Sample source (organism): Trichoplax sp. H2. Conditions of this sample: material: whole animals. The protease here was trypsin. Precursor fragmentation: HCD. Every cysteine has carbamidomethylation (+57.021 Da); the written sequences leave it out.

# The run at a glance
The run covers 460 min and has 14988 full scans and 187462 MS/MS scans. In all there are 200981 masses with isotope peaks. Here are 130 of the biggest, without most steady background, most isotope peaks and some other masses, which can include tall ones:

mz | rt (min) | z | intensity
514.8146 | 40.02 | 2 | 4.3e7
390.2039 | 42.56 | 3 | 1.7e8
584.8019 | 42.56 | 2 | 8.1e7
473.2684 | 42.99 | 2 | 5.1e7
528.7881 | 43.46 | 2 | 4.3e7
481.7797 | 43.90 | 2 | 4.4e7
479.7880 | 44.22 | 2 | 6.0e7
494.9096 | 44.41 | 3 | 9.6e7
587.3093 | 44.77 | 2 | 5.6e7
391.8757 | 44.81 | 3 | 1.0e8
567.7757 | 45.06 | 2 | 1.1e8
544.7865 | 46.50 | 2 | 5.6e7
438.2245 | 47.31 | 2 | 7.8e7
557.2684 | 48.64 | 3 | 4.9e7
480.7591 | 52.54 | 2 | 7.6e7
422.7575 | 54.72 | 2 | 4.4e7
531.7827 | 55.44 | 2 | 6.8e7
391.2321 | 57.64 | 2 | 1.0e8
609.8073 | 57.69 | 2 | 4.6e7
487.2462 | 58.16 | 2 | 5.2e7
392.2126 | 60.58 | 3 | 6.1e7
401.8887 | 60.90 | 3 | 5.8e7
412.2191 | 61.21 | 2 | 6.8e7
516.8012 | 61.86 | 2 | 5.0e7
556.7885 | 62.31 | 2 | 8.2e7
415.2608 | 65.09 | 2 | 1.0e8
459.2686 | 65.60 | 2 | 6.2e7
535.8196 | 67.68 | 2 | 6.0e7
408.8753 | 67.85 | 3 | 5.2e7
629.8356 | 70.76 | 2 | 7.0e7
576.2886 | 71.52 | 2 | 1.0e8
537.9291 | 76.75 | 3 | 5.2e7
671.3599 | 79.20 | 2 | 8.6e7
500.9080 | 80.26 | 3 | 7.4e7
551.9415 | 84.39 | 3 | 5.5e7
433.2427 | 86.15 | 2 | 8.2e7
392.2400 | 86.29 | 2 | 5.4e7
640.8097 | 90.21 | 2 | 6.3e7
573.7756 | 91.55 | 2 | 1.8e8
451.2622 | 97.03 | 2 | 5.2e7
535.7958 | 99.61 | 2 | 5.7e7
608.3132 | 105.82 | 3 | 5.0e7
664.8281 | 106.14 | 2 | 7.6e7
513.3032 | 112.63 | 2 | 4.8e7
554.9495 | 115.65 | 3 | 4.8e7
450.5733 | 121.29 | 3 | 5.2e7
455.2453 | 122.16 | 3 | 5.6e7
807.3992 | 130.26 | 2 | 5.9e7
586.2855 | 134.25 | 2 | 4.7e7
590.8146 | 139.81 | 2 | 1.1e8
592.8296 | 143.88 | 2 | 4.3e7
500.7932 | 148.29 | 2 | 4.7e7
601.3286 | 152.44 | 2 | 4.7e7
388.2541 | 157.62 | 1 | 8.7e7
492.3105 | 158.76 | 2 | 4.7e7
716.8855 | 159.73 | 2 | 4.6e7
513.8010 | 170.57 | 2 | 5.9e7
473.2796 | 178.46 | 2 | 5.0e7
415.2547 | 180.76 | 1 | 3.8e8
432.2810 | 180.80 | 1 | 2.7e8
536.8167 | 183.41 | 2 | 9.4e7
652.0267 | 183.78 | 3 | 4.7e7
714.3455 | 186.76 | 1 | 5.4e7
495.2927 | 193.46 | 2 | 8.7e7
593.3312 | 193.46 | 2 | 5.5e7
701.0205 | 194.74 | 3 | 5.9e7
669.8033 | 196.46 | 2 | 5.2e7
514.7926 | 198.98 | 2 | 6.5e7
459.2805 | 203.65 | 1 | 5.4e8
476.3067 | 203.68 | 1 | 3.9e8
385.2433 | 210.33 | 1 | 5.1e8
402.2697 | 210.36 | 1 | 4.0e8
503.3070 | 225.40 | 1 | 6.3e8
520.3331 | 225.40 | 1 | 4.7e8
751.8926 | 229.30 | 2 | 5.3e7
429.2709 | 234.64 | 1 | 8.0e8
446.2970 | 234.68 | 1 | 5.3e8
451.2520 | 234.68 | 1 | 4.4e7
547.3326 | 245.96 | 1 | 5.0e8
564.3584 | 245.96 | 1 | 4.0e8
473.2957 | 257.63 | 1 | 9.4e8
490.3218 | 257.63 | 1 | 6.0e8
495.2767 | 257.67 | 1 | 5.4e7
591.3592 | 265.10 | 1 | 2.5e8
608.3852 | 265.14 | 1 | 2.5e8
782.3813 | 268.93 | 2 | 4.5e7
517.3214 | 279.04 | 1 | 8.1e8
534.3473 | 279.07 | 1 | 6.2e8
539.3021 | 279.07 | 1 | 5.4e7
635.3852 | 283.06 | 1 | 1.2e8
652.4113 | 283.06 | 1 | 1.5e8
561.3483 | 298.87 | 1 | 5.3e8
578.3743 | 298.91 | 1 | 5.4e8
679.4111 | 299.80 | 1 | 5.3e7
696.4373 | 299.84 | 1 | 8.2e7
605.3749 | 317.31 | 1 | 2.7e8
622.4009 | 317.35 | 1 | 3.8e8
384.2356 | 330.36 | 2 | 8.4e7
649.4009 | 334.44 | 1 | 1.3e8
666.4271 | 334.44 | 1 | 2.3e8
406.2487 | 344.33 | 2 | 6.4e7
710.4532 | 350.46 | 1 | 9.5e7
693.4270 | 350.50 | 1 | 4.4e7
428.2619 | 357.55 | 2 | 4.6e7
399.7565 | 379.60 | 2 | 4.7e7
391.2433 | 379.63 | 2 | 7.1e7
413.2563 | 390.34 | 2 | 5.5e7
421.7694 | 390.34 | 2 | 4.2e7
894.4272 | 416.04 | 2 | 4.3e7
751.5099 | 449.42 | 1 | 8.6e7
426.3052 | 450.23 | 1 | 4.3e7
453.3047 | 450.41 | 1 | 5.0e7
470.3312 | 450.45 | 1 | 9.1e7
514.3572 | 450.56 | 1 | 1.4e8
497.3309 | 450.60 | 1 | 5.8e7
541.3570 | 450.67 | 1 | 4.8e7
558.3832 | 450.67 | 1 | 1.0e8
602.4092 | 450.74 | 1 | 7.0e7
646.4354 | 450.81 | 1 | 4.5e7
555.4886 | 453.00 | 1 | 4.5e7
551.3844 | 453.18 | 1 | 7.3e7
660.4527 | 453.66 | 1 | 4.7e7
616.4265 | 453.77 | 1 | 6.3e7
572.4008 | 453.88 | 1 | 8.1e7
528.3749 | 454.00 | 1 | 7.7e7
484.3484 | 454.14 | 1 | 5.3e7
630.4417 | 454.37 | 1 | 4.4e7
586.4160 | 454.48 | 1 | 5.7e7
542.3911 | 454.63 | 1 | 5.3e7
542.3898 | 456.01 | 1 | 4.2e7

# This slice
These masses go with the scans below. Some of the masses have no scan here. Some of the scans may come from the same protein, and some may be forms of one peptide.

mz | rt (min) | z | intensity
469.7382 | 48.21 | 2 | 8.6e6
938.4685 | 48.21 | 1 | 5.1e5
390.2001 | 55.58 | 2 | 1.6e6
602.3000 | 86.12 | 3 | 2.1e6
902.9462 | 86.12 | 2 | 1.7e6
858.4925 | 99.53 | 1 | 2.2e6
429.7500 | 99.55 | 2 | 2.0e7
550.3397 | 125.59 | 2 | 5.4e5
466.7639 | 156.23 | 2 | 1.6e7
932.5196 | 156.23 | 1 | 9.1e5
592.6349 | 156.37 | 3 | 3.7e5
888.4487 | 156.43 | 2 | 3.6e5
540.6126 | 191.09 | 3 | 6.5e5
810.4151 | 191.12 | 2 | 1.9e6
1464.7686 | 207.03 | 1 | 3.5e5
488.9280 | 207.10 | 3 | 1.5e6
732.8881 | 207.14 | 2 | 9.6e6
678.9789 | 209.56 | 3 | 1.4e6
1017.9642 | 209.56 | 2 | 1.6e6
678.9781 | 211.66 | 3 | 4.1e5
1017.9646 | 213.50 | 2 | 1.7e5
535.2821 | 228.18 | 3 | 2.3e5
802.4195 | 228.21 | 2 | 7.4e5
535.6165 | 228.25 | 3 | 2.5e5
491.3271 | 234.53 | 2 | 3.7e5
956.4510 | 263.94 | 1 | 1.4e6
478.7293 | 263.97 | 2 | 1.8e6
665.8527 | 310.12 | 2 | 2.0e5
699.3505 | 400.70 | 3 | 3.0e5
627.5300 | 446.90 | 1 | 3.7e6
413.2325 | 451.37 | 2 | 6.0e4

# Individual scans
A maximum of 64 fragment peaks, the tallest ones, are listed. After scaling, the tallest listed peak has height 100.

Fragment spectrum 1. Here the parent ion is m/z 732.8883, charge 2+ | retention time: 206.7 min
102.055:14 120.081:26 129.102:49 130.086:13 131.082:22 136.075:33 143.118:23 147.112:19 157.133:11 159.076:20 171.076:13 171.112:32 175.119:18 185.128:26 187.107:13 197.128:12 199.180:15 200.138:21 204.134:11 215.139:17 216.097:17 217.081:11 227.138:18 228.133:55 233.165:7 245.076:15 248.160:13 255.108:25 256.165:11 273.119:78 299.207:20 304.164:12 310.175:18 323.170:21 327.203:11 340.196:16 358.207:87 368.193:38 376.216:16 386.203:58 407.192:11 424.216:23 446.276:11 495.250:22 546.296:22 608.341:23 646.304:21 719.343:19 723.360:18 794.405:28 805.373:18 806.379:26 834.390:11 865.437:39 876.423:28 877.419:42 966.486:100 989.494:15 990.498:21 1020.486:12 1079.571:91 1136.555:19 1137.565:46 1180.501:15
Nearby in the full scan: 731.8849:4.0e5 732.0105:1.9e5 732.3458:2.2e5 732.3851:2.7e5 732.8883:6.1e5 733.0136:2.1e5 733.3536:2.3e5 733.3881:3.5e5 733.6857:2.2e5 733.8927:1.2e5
Explained peaks:
147.112  y1
310.175  y2
424.216  y3
495.250  y4
608.341  y5
723.360  y6
794.405  y7
865.437  y8
966.486  y9
1079.571  y10
159.076  b2
216.097  b3
273.119  b4
386.203  b5
129.102  y1-H2O
130.086  y1-NH3
407.192  y3-NH3
255.108  b4-H2O
368.193  b5-H2O
131.082  a2
358.207  a5
143.118  int. GI-CO
157.133  int. LA-CO
171.112  int. GI
185.128  int. LA
197.128  int. IT-H2O
215.139  int. IT
228.133  int. GGI
136.075  imm. Y
Top candidate: SAGGIITAADLANYK, 99%

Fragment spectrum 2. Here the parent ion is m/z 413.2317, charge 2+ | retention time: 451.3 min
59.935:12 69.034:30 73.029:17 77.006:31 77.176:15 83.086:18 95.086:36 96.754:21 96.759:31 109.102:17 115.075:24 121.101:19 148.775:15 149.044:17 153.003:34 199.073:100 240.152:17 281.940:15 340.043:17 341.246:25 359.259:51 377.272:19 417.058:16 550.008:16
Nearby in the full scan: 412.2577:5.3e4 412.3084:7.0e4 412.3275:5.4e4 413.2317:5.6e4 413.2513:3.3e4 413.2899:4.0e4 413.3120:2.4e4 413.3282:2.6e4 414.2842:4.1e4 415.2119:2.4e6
Explained peaks: -
Top candidate: no confident match

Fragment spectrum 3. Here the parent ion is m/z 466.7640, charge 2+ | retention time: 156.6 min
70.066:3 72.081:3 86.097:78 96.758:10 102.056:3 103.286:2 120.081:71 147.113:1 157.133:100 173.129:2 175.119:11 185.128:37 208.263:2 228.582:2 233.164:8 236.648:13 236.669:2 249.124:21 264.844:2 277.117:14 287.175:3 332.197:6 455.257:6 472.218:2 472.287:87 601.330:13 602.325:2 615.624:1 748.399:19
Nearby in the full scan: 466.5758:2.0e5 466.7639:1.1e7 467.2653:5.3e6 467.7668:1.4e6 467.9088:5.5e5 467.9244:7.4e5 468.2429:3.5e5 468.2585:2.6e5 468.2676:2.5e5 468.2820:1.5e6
Explained peaks:
175.119  y1
472.287  y4
236.648  y4^2
601.330  y5
748.399  y6
185.128  b2
332.197  b3
455.257  y4-NH3
157.133  a2
249.124  int. FE-CO
277.117  int. FE
70.066  imm. P
86.097  imm. L/I
102.056  imm. E
120.081  imm. F
Top candidate: ALFEPSIR, 98%

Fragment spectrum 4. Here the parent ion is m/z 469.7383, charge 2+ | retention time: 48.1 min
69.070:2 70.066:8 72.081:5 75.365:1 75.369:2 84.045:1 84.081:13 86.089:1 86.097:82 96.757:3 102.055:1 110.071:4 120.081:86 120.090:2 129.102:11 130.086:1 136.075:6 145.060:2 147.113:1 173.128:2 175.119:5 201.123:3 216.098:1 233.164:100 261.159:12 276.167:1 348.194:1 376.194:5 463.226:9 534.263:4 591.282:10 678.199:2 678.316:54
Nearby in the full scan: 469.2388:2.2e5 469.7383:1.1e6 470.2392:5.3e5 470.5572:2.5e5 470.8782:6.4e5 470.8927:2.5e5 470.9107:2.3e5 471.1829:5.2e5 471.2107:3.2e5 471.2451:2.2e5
Explained peaks:
175.119  y1
376.194  y4
463.226  y5
534.263  y6
591.282  y7
678.316  y8
261.159  b2
348.194  b3
233.164  a2
145.060  int. SG
173.128  int. IS-CO
201.123  int. IS
216.098  int. SGA
86.097  imm. L/I
120.081  imm. F
Top candidate: FISGASGGSR, 99%

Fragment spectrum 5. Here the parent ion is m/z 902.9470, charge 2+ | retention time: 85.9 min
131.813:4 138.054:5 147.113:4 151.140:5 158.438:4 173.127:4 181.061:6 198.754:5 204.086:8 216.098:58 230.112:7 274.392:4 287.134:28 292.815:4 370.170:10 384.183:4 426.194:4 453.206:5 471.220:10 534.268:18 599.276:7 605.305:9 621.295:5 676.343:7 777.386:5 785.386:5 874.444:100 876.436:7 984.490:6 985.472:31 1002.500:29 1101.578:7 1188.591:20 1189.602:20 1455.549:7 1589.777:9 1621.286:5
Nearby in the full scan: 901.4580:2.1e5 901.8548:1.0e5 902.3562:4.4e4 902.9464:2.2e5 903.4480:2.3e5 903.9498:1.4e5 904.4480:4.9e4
Explained peaks:
147.113  y1
534.268  y4
605.305  y5
676.343  y6
777.386  y7
874.444  y8
1002.500  y9
1101.578  y10
1188.591  y11
1589.777  y15
216.098  b2
287.134  b3
984.490  y9-H2O
985.472  y9-NH3
370.170  b4-H2O
471.220  b5-H2O
599.276  b6-H2O
785.386  b8-H2O
230.112  int. TQ
1189.602  y11 iso1
Top candidate: SQATTQSVQPTAACNIK, 99%

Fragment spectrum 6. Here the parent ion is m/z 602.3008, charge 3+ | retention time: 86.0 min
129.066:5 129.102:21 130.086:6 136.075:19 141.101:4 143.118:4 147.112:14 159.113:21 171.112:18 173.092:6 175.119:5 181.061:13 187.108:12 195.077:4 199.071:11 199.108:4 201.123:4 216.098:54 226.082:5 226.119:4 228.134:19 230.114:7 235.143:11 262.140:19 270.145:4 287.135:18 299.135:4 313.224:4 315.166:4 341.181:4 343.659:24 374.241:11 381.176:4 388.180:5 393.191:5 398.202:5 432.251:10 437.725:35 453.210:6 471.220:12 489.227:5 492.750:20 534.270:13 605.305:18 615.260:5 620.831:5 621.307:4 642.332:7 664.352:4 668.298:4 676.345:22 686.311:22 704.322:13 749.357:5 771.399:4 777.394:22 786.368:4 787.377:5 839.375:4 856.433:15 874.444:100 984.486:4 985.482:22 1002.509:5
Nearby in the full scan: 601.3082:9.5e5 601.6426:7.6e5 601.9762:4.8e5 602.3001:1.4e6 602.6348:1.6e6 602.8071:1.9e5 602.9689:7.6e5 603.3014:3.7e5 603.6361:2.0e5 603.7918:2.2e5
The same neutral mass as scan 5, at another charge and at about the same time. The peaks in common include scan 5's b3, y1, y4, y5, y6, y7, y8 and y9.
Explained peaks:
147.112  y1
374.241  y3
534.270  y4
605.305  y5
676.345  y6
777.394  y7
874.444  y8
437.725  y8^2
1002.509  y9
216.098  b2
287.135  b3
388.180  b4
489.227  b5
704.322  b7
129.102  y1-H2O
130.086  y1-NH3
856.433  y8-H2O
984.486  y9-H2O
985.482  y9-NH3
492.750  y9-H2O^2
199.071  b2-NH3
471.220  b5-H2O
686.311  b7-H2O
786.368  b8-NH3
159.113  int. SV-CO
171.112  int. PT-CO
173.092  int. AT
187.108  int. SV
199.108  int. PT
226.119  int. QP
228.134  int. VQ
230.114  int. TQ
270.145  int. PTA
315.166  int. QSV
341.181  int. PTAA
398.202  int. QPTA
615.260  int. PTAACN
Top candidate: SQATTQSVQPTAACNIK, 99%

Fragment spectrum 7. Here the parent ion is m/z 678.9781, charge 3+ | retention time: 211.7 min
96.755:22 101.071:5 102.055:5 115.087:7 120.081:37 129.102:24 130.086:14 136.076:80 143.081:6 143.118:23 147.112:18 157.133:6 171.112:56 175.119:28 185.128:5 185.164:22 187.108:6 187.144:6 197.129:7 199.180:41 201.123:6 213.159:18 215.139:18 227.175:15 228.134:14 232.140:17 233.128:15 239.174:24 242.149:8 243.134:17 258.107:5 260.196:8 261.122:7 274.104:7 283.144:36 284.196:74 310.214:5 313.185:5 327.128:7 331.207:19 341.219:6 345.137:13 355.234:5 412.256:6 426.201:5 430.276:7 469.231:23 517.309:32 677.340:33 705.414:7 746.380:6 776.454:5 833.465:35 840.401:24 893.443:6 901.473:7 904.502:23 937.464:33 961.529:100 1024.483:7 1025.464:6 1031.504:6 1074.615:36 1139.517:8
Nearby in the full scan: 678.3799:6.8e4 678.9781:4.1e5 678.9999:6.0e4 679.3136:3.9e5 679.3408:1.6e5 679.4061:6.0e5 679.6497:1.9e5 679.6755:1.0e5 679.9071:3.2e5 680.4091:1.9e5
Explained peaks:
175.119  y1
232.140  y2
331.207  y3
430.276  y4
517.309  y5
677.340  y6
840.401  y7
937.464  y8
469.231  y8^2
1024.483  y9
1139.517  y10
283.144  a2
228.134  int. GAV
242.149  int. AVA
258.107  int. EGA
274.104  int. SEG
313.185  int. AVAA
102.055  imm. E
120.081  imm. F
136.076  imm. Y
Top candidate: YFSEGAVAADSPYCSVVGR, 99%
Probable co-eluting peptide: VAIIGAGASGLTSLK, charge 2, m/z 679.41; its peaks: y1 147.112, b2 171.112, y2 260.196, b3 284.196, y7 705.414, y8 776.454, y11 961.529, y12 1074.615

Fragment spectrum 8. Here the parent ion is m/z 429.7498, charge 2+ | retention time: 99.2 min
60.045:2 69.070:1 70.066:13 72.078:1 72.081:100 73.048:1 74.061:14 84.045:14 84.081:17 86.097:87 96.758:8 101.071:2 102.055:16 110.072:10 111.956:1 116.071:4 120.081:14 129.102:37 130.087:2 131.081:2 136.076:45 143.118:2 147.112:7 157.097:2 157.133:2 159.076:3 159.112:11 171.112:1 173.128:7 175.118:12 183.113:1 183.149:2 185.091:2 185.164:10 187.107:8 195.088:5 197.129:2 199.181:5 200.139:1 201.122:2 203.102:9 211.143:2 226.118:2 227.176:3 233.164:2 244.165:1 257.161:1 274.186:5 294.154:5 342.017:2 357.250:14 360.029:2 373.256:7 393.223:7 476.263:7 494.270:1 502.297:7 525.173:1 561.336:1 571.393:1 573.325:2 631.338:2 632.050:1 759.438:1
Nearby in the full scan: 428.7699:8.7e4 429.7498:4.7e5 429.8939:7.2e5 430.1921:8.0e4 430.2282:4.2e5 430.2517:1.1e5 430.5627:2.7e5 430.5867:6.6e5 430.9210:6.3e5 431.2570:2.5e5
Explained peaks:
147.112  y1
357.250  y3
573.325  y5
187.107  b2
129.102  y1-H2O
130.087  y1-NH3
159.112  a2
173.128  int. VT-CO
183.113  int. VT-H2O
183.149  int. PI-CO
201.122  int. VT
211.143  int. PI
60.045  imm. S
70.066  imm. P
72.081  imm. V
74.061  imm. T
84.081  imm. K-NH3
86.097  imm. L/I
Top candidate: VSVTDPIK, 95%

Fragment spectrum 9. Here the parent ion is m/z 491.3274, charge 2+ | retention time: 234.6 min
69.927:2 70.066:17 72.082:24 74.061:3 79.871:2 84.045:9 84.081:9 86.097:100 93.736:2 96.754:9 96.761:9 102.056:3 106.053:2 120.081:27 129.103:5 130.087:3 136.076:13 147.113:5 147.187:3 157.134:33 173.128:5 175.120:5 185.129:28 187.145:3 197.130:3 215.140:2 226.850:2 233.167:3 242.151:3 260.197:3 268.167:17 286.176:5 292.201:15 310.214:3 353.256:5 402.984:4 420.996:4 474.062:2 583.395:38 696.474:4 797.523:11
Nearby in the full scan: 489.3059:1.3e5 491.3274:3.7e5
Explained peaks:
175.120  y1
583.395  y5
292.201  y5^2
696.474  y6
797.523  y7
185.129  b2
286.176  b3
268.167  b3-H2O
157.134  a2
187.145  int. LT-CO
197.130  int. LT-H2O
215.140  int. LT
310.214  int. PLV
70.066  imm. P
72.082  imm. V
74.061  imm. T
86.097  imm. L/I
Top candidate: ALTLPLVVR, 95%

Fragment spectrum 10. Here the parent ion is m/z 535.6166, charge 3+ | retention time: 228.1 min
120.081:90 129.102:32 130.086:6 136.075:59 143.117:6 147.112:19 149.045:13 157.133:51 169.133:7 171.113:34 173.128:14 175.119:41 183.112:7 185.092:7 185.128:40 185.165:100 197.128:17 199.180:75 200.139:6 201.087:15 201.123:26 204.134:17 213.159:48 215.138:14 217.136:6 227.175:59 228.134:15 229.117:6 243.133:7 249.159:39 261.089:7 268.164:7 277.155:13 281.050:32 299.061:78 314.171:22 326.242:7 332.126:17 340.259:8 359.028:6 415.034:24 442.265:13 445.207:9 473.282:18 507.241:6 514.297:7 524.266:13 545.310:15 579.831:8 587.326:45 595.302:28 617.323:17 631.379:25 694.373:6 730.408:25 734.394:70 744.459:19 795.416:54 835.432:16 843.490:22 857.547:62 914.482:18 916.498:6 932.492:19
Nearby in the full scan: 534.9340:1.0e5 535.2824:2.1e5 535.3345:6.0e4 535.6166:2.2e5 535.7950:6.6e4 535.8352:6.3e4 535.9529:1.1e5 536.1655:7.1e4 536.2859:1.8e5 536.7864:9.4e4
Explained peaks:
175.119  y1
473.282  y4
587.326  y5
734.394  y6
932.492  y8
185.128  b2
314.171  b3
445.207  b4
914.482  y8-H2O
157.133  a2
332.126  int. AEM
120.081  imm. F
Top candidate: IAEMLNPTFNANLR selected as M+1, 98%

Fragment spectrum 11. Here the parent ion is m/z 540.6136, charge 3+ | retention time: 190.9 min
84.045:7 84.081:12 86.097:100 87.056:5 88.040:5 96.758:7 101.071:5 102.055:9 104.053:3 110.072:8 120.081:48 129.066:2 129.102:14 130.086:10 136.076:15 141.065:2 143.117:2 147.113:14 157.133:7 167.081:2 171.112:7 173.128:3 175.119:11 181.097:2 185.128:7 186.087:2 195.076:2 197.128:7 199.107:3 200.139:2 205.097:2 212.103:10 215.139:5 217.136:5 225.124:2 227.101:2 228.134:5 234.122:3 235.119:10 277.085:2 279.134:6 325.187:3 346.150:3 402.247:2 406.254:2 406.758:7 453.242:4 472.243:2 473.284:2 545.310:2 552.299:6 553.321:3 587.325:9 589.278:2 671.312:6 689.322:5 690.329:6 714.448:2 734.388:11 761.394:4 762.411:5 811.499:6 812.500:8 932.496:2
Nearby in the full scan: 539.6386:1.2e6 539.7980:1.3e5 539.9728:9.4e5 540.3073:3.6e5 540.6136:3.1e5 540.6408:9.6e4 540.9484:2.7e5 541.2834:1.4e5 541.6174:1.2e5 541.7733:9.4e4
Explained peaks:
175.119  y1
402.247  y3
473.284  y4
587.325  y5
734.388  y6
932.496  y8
185.128  b2
671.312  b6-NH3
157.133  a2
171.112  int. PT-CO
181.097  int. PT-H2O
186.087  int. NA
199.107  int. PT
200.139  int. LN-CO
212.103  int. NP
228.134  int. LN
277.085  int. EM(ox)
325.187  int. LNP
84.045  imm. E-H2O
86.097  imm. L/I
87.056  imm. N
102.055  imm. E
104.053  imm. M
120.081  imm. F
Top candidate: IAEM(ox)LNPTFNANLR, 98%

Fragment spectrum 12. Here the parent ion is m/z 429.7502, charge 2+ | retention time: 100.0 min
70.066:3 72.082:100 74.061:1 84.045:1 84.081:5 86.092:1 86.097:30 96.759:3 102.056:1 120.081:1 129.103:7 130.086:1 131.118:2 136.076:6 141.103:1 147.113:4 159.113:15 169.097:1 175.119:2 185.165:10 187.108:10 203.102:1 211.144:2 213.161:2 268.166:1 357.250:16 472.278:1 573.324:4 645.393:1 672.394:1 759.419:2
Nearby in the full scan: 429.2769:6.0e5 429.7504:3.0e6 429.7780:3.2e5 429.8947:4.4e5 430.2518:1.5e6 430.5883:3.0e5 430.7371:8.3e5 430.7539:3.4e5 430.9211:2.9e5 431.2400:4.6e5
Same precursor as scan 8. Shared peaks include that scan's b2, y1, y3 and y5.
Explained peaks:
147.113  y1
357.250  y3
472.278  y4
573.324  y5
672.394  y6
759.419  y7
187.108  b2
129.103  y1-H2O
130.086  y1-NH3
169.097  b2-H2O
268.166  b3-H2O
159.113  a2
211.144  int. PI
70.066  imm. P
72.082  imm. V
74.061  imm. T
84.081  imm. K-NH3
86.097  imm. L/I
Top candidate: VSVTDPIK, 99%

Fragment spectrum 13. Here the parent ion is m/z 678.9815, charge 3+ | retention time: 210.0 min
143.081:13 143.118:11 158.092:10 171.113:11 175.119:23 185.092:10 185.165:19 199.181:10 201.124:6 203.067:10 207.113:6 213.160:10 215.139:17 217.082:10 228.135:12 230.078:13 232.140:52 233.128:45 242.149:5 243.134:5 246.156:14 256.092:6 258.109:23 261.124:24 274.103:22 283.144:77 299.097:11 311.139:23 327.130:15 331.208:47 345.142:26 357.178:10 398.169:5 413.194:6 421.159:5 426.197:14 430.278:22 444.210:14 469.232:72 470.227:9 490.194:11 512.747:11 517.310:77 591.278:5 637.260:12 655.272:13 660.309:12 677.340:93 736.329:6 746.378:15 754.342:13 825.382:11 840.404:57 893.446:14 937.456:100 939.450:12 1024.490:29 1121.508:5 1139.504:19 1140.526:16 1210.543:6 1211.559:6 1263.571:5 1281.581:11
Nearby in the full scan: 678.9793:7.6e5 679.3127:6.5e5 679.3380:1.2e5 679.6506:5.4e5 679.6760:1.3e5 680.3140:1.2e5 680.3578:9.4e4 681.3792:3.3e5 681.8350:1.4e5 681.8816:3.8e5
Same precursor as scan 7, but 2 min earlier. Recurring here: scan 7's y3, y4, y5, y6, y7, y8, y8^2 and y9.
Explained peaks:
175.119  y1
232.140  y2
331.208  y3
430.278  y4
517.310  y5
677.340  y6
840.404  y7
937.456  y8
469.232  y8^2
1024.490  y9
512.747  y9^2
1210.543  y11
1281.581  y12
311.139  b2
398.169  b3
655.272  b6
754.342  b7
825.382  b8
158.092  y1-NH3
660.309  y6-NH3
1121.508  y10-H2O
1263.571  y12-H2O
637.260  b6-H2O
736.329  b7-H2O
283.144  a2
143.081  int. AA
143.118  int. AV-CO
171.113  int. AV
185.092  int. SP
203.067  int. DS
217.082  int. SE
228.135  int. GAV
233.128  int. PY-CO
242.149  int. AVA
256.092  int. SEG-H2O
258.109  int. EGA
261.124  int. PY
274.103  int. SEG
345.142  int. SEGA
357.178  int. EGAV
Top candidate: YFSEGAVAADSPYCSVVGR, 99%

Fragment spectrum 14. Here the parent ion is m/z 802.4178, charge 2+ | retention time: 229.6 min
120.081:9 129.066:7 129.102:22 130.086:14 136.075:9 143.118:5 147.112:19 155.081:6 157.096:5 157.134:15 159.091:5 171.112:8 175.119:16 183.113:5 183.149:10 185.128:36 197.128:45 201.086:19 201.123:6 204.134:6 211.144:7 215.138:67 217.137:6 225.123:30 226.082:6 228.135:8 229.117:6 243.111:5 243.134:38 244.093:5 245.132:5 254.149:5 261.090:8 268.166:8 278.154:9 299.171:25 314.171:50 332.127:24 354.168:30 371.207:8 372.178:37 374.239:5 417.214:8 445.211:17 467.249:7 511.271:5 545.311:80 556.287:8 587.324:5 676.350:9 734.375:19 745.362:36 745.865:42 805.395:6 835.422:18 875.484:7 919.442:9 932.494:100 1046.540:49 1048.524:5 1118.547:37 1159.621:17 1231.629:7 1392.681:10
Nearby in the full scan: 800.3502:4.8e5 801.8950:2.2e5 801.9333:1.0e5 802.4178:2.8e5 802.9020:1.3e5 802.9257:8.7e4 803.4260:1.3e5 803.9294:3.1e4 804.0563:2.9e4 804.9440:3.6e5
Relative to scan 11, the neutral mass is about 16.00 Da lighter. The peaks in common include that scan's b2, y1, y5 and y8.
Explained peaks:
175.119  y1
587.324  y5
932.494  y8
1046.540  y9
1159.621  y10
185.128  b2
314.171  b3
445.211  b4
157.134  a2
417.214  a4
299.171  int. ANL
332.127  int. AEM
120.081  imm. F
Top candidate: IAEMLNPTFNANLR, 99%
Probable co-eluting peptide: EIEIAQNEMPGLMK, charge 2, m/z 801.89; its peaks: y1 147.112, b2 243.134, y2 278.154, b3 372.178, y5 545.311, y6 676.350, y7 805.395, y8 919.442

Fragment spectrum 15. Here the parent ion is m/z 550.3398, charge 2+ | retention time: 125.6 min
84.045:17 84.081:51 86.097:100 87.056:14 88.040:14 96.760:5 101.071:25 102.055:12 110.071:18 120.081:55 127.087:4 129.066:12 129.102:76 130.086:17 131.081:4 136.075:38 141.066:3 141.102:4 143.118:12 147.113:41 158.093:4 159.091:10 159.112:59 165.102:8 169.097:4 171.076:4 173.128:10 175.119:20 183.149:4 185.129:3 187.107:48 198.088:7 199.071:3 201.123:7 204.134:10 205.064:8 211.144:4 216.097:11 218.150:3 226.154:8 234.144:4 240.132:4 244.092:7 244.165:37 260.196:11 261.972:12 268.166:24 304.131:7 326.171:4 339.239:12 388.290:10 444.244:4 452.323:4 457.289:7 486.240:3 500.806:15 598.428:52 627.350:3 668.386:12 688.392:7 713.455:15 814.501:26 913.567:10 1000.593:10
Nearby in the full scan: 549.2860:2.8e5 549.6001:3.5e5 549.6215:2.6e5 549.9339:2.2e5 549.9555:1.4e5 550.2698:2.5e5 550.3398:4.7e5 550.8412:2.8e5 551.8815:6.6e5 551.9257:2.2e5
Relative to scan 12, the neutral mass is about 241.18 Da heavier. The peaks in common include that scan's b2 and y1. Shifted by that mass: that scan's y3 to 598.428 (y5 here), y4 to 713.455 (y6 here), y5 to 814.501 (y7 here), y6 to 913.567 (y8 here), y7 to 1000.593 (y9 here).
Explained peaks:
147.113  y1
260.196  y2
388.290  y3
598.428  y5
713.455  y6
814.501  y7
913.567  y8
457.289  y8^2
1000.593  y9
500.806  y9^2
187.107  b2
129.102  y1-H2O
130.086  y1-NH3
169.097  b2-H2O
268.166  b3-H2O
159.112  a2
173.128  int. VT-CO
183.149  int. PI-CO
201.123  int. VT
211.144  int. PI
326.171  int. DPI
339.239  int. PIK
452.323  int. PIKL
84.081  imm. K-NH3
86.097  imm. L/I
88.040  imm. D
Top candidate: VSVTDPIKLK, 99%

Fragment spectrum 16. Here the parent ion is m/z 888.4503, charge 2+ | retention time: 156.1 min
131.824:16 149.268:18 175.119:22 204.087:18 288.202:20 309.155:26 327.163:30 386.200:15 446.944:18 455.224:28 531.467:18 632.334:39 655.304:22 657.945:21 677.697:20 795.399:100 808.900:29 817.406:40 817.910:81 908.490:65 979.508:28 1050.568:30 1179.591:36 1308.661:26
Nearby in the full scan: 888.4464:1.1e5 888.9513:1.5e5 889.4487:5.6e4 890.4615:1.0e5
Explained peaks:
175.119  y1
288.202  y2
632.334  y5
795.399  y6
908.490  y7
979.508  y8
1050.568  y9
1179.591  y10
817.406  y14^2
808.900  y14-NH3^2
309.155  int. PTQ-H2O
327.163  int. PTQ
455.224  int. PTQQ
655.304  int. PTQQEA
Top candidate: AAPTQQEAALYSQELR, 99%

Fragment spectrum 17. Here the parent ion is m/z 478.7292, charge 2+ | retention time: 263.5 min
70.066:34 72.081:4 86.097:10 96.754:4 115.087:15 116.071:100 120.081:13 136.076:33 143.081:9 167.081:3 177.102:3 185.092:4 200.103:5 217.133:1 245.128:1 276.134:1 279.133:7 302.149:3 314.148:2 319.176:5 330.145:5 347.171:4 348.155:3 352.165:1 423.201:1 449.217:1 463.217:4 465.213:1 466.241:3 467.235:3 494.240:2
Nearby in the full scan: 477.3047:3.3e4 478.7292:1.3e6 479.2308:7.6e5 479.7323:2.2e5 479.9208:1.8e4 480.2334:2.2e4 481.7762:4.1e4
Explained peaks:
116.071  y1
279.133  y2
463.217  y4
143.081  b2
200.103  b3
347.171  b4
494.240  b5
348.155  y3-H2O
115.087  a2
319.176  a4
466.241  a5
167.081  int. PS-H2O
185.092  int. PS
217.133  int. FP-CO
245.128  int. FP
276.134  int. AGF
352.165  int. GFF
423.201  int. AGFF
449.217  int. GFFP
70.066  imm. P
120.081  imm. F
136.076  imm. Y
Top candidate: AAGFFPSYP, 99%

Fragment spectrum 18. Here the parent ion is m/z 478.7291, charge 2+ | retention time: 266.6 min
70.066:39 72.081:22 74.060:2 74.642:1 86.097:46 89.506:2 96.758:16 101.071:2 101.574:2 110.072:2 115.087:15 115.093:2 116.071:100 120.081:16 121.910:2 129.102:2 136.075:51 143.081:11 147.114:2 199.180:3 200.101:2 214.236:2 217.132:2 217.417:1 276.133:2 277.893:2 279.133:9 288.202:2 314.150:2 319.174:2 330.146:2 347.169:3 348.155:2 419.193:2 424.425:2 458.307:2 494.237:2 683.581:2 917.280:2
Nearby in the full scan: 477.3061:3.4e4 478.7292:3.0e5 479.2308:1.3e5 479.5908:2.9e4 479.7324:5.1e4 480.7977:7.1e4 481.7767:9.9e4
The same precursor as scan 17, but 3 min later. Recurring here: that scan's b2, b3, b4, b5, y1 and y2.
Explained peaks:
116.071  y1
279.133  y2
143.081  b2
200.101  b3
347.169  b4
494.237  b5
348.155  y3-H2O
115.087  a2
319.174  a4
276.133  int. AGF
70.066  imm. P
120.081  imm. F
136.075  imm. Y
Top candidate: AAGFFPSYP, 99%

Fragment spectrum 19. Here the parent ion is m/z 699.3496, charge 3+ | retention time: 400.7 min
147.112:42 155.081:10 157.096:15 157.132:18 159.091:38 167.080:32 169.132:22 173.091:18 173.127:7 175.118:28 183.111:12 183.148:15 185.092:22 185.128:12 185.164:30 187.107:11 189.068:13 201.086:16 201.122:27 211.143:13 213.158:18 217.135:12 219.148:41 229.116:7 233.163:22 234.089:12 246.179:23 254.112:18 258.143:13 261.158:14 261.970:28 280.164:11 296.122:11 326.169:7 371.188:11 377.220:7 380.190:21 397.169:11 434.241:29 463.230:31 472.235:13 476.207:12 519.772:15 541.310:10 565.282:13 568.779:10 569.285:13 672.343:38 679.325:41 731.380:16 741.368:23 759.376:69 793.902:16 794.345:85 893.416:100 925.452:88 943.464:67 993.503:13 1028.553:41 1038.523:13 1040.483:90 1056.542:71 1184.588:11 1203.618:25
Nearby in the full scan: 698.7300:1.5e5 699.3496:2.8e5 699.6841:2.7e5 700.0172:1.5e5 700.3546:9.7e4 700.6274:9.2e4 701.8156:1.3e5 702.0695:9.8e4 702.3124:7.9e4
Explained peaks:
147.112  y1
246.179  y2
377.220  y3
434.241  y4
565.282  y5
679.325  y6
794.345  y7
893.416  y8
1040.483  y9
541.310  b5
672.343  b6
759.376  b7
380.190  b7^2
943.464  b9
472.235  b9^2
1056.542  b10
1203.618  b11
568.779  y10-NH3^2
175.118  b3-H2O^2
741.368  b7-H2O
371.188  b7-H2O^2
925.452  b9-H2O
463.230  b9-H2O^2
1038.523  b10-H2O
519.772  b10-H2O^2
731.380  a7
1028.553  a10
157.096  int. SP-CO
167.080  int. SP-H2O
173.127  int. LS-CO
183.111  int. LS-H2O
183.148  int. PL-CO
185.092  int. SP
189.068  int. MG
201.122  int. LS
211.143  int. PL
233.163  int. IF-CO
261.158  int. IF
569.285  y10-NH3^2 iso1
Top candidate: RPLSSMSPSIFVDNMGMVK, 99%

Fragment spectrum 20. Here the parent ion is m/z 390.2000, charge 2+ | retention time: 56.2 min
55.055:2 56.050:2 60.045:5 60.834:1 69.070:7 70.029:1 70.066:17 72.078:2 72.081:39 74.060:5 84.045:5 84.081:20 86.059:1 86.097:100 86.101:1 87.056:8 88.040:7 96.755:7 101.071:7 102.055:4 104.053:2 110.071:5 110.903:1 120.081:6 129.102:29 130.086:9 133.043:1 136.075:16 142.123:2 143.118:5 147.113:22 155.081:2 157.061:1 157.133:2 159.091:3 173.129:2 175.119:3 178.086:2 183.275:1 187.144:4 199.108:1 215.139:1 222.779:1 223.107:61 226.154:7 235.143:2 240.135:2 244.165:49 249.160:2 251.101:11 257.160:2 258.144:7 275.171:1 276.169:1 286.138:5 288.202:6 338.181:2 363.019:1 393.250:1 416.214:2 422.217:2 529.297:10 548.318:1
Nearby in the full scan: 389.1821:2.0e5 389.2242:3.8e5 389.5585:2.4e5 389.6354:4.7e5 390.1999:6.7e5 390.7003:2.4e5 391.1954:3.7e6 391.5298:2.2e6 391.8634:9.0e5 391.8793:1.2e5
Explained peaks:
147.113  y1
244.165  y2
416.214  y4
529.297  y5
251.101  b2
129.102  y1-H2O
130.086  y1-NH3
226.154  y2-H2O
60.045  a1
223.107  a2
286.138  int. LGD
70.066  imm. P
84.081  imm. K-NH3
86.097  imm. L/I
88.040  imm. D
136.075  imm. Y
Top candidate: SYLGDPK, 90%

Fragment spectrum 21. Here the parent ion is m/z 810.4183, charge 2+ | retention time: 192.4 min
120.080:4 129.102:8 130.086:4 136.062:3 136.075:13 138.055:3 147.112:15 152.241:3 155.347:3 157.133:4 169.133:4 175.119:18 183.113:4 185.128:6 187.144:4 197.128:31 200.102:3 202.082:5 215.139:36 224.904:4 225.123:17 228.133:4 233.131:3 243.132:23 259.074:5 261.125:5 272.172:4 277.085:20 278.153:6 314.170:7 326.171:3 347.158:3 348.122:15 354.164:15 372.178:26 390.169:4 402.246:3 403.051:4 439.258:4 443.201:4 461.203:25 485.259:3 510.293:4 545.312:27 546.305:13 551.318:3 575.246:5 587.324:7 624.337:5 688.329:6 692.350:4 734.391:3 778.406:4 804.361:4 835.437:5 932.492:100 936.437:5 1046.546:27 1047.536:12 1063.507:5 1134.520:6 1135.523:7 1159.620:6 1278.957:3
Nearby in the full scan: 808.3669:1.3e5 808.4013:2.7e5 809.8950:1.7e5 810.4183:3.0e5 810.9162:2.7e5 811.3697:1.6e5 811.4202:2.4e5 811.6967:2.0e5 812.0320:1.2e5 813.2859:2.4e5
The same neutral mass as scan 11, at another charge, but 2 min later. Recurring here: that scan's b2, y1, y3, y5, y6 and y8.
Explained peaks:
175.119  y1
402.246  y3
587.324  y5
734.391  y6
835.437  y7
932.492  y8
1046.546  y9
1159.620  y10
185.128  b2
314.170  b3
461.203  b4
688.329  b6
443.201  b4-H2O
510.293  b5-CH4SO
624.337  b6-CH4SO
157.133  a2
348.122  int. AEM(ox)
390.169  int. EM(ox)L
120.080  imm. F
Top candidate: IAEM(ox)LNPTFNANLR, 90%

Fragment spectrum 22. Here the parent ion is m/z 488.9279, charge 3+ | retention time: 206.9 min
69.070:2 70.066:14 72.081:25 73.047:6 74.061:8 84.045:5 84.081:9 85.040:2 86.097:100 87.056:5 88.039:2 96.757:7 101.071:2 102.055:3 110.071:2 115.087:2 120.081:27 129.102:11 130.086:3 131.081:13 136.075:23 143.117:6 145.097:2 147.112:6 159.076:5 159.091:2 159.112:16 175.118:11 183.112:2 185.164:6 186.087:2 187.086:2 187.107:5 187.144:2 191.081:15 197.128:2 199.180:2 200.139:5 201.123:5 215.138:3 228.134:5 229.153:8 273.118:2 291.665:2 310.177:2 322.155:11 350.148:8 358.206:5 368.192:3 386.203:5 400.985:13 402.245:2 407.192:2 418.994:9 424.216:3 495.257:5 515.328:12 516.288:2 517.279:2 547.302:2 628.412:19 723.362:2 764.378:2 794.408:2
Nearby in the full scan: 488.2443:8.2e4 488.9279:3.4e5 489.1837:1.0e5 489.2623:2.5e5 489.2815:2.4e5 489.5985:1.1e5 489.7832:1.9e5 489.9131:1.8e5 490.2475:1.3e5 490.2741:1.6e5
Same neutral mass as scan 1, at another charge and at about the same time. Shared peaks include scan 1's b4, b5, y1, y2, y3, y4, y6 and y7.
Explained peaks:
147.112  y1
74.061  y1^2
310.177  y2
424.216  y3
495.257  y4
723.362  y6
794.408  y7
159.076  b2
273.118  b4
386.203  b5
129.102  y1-H2O
130.086  y1-NH3
407.192  y3-NH3
368.192  b5-H2O
131.081  a2
358.206  a5
186.087  int. AGG
228.134  int. GGI
84.081  imm. K-NH3
86.097  imm. L/I
87.056  imm. N
88.039  imm. D
136.075  imm. Y
Top candidate: SAGGIITAADLANYK, 99%

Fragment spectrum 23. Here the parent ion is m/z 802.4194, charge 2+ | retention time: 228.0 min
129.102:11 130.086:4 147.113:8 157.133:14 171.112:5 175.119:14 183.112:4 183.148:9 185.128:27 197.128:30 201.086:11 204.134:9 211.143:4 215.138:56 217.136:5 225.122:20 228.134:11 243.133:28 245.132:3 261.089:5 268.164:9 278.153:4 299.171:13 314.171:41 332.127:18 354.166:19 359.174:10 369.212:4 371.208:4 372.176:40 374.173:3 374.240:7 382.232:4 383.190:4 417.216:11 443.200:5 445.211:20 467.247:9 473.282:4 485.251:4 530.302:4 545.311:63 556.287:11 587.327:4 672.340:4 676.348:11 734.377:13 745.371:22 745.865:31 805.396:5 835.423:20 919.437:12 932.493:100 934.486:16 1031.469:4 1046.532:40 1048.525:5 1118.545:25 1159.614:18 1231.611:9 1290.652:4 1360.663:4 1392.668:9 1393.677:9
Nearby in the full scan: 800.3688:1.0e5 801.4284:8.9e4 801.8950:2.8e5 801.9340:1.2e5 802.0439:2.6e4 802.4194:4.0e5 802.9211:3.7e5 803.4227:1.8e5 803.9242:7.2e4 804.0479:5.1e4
Same precursor as scan 14, but 2 min earlier. Shared peaks include scan 14's b2, b3, b4, y1, y5, y8, y9 and y10.
Explained peaks:
175.119  y1
473.282  y4
587.327  y5
932.493  y8
1046.532  y9
1159.614  y10
1290.652  y11
745.865  y13^2
185.128  b2
314.171  b3
445.211  b4
672.340  b6
157.133  a2
417.216  a4
299.171  int. ANL
332.127  int. AEM
359.174  int. MLN
374.173  int. EML
Top candidate: IAEMLNPTFNANLR, 99%
Probable co-eluting peptide: EIEIAQNEMPGLMK, charge 2, m/z 801.89; its peaks: y1 147.113, b2 243.133, y2 278.153, b3 372.176, y5 545.311, y6 676.348, y7 805.396, y8 919.437, y11 1231.611, y12 1360.663

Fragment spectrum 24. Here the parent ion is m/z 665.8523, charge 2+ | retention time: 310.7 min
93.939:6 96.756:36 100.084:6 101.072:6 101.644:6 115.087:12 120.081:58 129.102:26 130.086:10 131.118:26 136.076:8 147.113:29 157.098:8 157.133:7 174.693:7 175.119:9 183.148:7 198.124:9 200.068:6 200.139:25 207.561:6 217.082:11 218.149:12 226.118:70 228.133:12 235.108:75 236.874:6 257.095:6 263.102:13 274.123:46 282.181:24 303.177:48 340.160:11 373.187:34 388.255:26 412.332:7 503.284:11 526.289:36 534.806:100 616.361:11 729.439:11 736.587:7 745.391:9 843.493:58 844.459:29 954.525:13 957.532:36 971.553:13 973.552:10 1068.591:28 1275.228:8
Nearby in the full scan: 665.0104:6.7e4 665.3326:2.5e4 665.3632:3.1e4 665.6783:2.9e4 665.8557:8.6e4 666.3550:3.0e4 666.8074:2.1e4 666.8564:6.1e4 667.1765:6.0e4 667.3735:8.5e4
Explained peaks:
147.113  y1
218.149  y2
388.255  y4
503.284  y5
616.361  y6
843.493  y8
971.553  y9
1068.591  y10
534.806  y10^2
263.102  b2
129.102  y1-H2O
130.086  y1-NH3
200.139  y2-H2O
954.525  y9-NH3
526.289  y10-NH3^2
235.108  a2
198.124  int. PQ-CO
226.118  int. PQ
228.133  int. NL
340.160  int. PQN
373.187  int. FPQ
101.072  imm. Q
120.081  imm. F
Top candidate: DFPQNLIDGLAK, 99%

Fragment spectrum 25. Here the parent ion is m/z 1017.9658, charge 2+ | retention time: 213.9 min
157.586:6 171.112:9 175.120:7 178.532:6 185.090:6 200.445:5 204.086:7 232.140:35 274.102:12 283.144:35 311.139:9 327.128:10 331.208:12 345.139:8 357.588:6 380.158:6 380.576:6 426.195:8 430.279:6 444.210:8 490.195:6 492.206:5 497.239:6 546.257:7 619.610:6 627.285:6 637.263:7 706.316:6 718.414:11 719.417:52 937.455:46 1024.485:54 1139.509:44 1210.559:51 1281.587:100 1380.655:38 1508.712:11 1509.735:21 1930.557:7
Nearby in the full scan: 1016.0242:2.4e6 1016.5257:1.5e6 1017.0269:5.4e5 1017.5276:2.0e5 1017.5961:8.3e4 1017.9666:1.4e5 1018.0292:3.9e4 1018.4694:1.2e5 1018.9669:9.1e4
Same neutral mass as scan 7, at another charge, but 2 min later. The peaks in common include that scan's y1, y2, y3, y4, y8, y9 and y10.
Explained peaks:
175.120  y1
232.140  y2
331.208  y3
430.279  y4
937.455  y8
1024.485  y9
1139.509  y10
1210.559  y11
1281.587  y12
1380.655  y13
1508.712  y15
311.139  b2
380.158  b3-H2O
637.263  b6-H2O
283.144  a2
171.112  int. AV
185.090  int. SP
274.102  int. SEG
345.139  int. SEGA
Top candidate: YFSEGAVAADSPYCSVVGR, 99%

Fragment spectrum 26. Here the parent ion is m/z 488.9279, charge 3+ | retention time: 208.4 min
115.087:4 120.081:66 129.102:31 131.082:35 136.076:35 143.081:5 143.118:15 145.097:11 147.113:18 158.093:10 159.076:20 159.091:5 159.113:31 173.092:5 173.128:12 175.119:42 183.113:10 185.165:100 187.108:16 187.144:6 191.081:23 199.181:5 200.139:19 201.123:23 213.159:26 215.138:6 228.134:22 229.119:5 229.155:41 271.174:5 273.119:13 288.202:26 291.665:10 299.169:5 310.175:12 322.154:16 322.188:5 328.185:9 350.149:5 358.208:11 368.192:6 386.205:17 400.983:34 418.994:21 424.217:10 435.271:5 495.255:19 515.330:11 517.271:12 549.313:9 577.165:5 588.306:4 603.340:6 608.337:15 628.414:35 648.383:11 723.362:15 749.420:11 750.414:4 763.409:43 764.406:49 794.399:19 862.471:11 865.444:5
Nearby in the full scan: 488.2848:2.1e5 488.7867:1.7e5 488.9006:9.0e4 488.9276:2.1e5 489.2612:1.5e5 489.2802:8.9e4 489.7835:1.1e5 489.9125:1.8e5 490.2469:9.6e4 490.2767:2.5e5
Same precursor as scan 22, but 2 min later. Shared peaks include that scan's b4, b5, y1, y2, y3, y4, y6 and y7.
Explained peaks:
147.113  y1
310.175  y2
424.217  y3
495.255  y4
608.337  y5
723.362  y6
794.399  y7
865.444  y8
159.076  b2
273.119  b4
386.205  b5
129.102  y1-H2O
368.192  b5-H2O
131.082  a2
358.208  a5
228.134  int. GGI
299.169  int. LAN
136.076  imm. Y
Top candidate: SAGGIITAADLANYK, 99%
Probable co-eluting peptide: LVDVNIFR, charge 2, m/z 488.28; its peaks: y1 175.119, b2 213.159, y2 322.188, b3 328.185, y3 435.271, y4 549.313, y5 648.383, y6 763.409, y7 862.471

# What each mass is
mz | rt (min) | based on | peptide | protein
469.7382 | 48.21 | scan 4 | FISGASGGSR | Gamma-glutamyltransferase (B3S594)
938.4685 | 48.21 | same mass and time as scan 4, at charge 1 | FISGASGGSR | Gamma-glutamyltransferase (B3S594)
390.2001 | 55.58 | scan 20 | SYLGDPK | Gamma-glutamyltransferase (B3S594)
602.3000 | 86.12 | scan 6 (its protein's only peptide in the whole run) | SQATTQSVQPTAACNIK | Solute carrier organic anion transporter family member (B3RLL0) (rests on one peptide)
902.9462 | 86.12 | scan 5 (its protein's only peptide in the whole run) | SQATTQSVQPTAACNIK | Solute carrier organic anion transporter family member (B3RLL0) (rests on one peptide)
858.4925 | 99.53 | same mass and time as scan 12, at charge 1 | VSVTDPIK | Gamma-glutamyltransferase (B3S594)
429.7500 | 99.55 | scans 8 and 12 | VSVTDPIK | Gamma-glutamyltransferase (B3S594)
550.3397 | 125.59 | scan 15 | VSVTDPIKLK | Gamma-glutamyltransferase (B3S594)
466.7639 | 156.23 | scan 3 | ALFEPSIR | Gamma-glutamyltransferase (B3S594)
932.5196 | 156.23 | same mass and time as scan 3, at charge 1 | ALFEPSIR | Gamma-glutamyltransferase (B3S594)
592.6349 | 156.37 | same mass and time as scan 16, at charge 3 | AAPTQQEAALYSQELR | Membrane insertase YidC/Oxa/ALB C-terminal domain-containing protein (B3RVK5)
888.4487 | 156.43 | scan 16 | AAPTQQEAALYSQELR | Membrane insertase YidC/Oxa/ALB C-terminal domain-containing protein (B3RVK5)
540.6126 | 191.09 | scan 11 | IAEM(ox)LNPTFNANLR | Gamma-glutamyltransferase (B3S594)
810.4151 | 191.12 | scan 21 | IAEM(ox)LNPTFNANLR | Gamma-glutamyltransferase (B3S594)
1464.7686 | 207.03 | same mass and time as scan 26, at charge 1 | SAGGIITAADLANYK | Gamma-glutamyltransferase (B3S594)
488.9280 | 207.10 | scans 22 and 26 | SAGGIITAADLANYK | Gamma-glutamyltransferase (B3S594)
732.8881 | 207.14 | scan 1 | SAGGIITAADLANYK | Gamma-glutamyltransferase (B3S594)
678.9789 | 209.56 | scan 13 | YFSEGAVAADSPYCSVVGR | Gamma-glutamyltransferase (B3S594)
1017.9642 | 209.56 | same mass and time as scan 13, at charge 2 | YFSEGAVAADSPYCSVVGR | Gamma-glutamyltransferase (B3S594)
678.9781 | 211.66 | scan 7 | YFSEGAVAADSPYCSVVGR | Gamma-glutamyltransferase (B3S594)
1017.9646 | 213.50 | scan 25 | YFSEGAVAADSPYCSVVGR | Gamma-glutamyltransferase (B3S594)
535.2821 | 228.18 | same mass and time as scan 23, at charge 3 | IAEMLNPTFNANLR | Gamma-glutamyltransferase (B3S594)
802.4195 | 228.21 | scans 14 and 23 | IAEMLNPTFNANLR | Gamma-glutamyltransferase (B3S594)
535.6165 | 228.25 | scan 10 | IAEMLNPTFNANLR selected as M+1 | Gamma-glutamyltransferase (B3S594)
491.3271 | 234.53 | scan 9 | ALTLPLVVR | Membrane insertase YidC/Oxa/ALB C-terminal domain-containing protein (B3RVK5)
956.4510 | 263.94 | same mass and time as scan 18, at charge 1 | AAGFFPSYP | Gamma-glutamyltransferase (B3S594)
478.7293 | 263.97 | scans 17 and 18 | AAGFFPSYP | Gamma-glutamyltransferase (B3S594)
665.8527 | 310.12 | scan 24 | DFPQNLIDGLAK | Gamma-glutamyltransferase (B3S594)
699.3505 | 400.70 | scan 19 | RPLSSMSPSIFVDNMGMVK | Gamma-glutamyltransferase (B3S594)
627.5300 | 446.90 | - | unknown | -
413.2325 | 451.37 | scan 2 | unknown | -

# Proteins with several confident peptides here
- Scans 1, 3, 4, 7, 8, 10, 11, 12, 13, 14, 15, 17, 18, 19, 20, 21, 22, 23, 24, 25 and 26: 11 peptides of Gamma-glutamyltransferase (TRIADDRAFT_59244, B3S594, Trichoplax adhaerens). These scans cover residues 41-59, 160-167, 252-276, 336-342, 350-363, 457-485, 527-538 and 575-583 of its 583 residues.
- Scans 9 and 16: 2 peptides of Membrane insertase YidC/Oxa/ALB C-terminal domain-containing protein (TRIADDRAFT_23561, B3RVK5, Trichoplax adhaerens). These scans cover residues 69-77 and 101-116 of its 305 residues.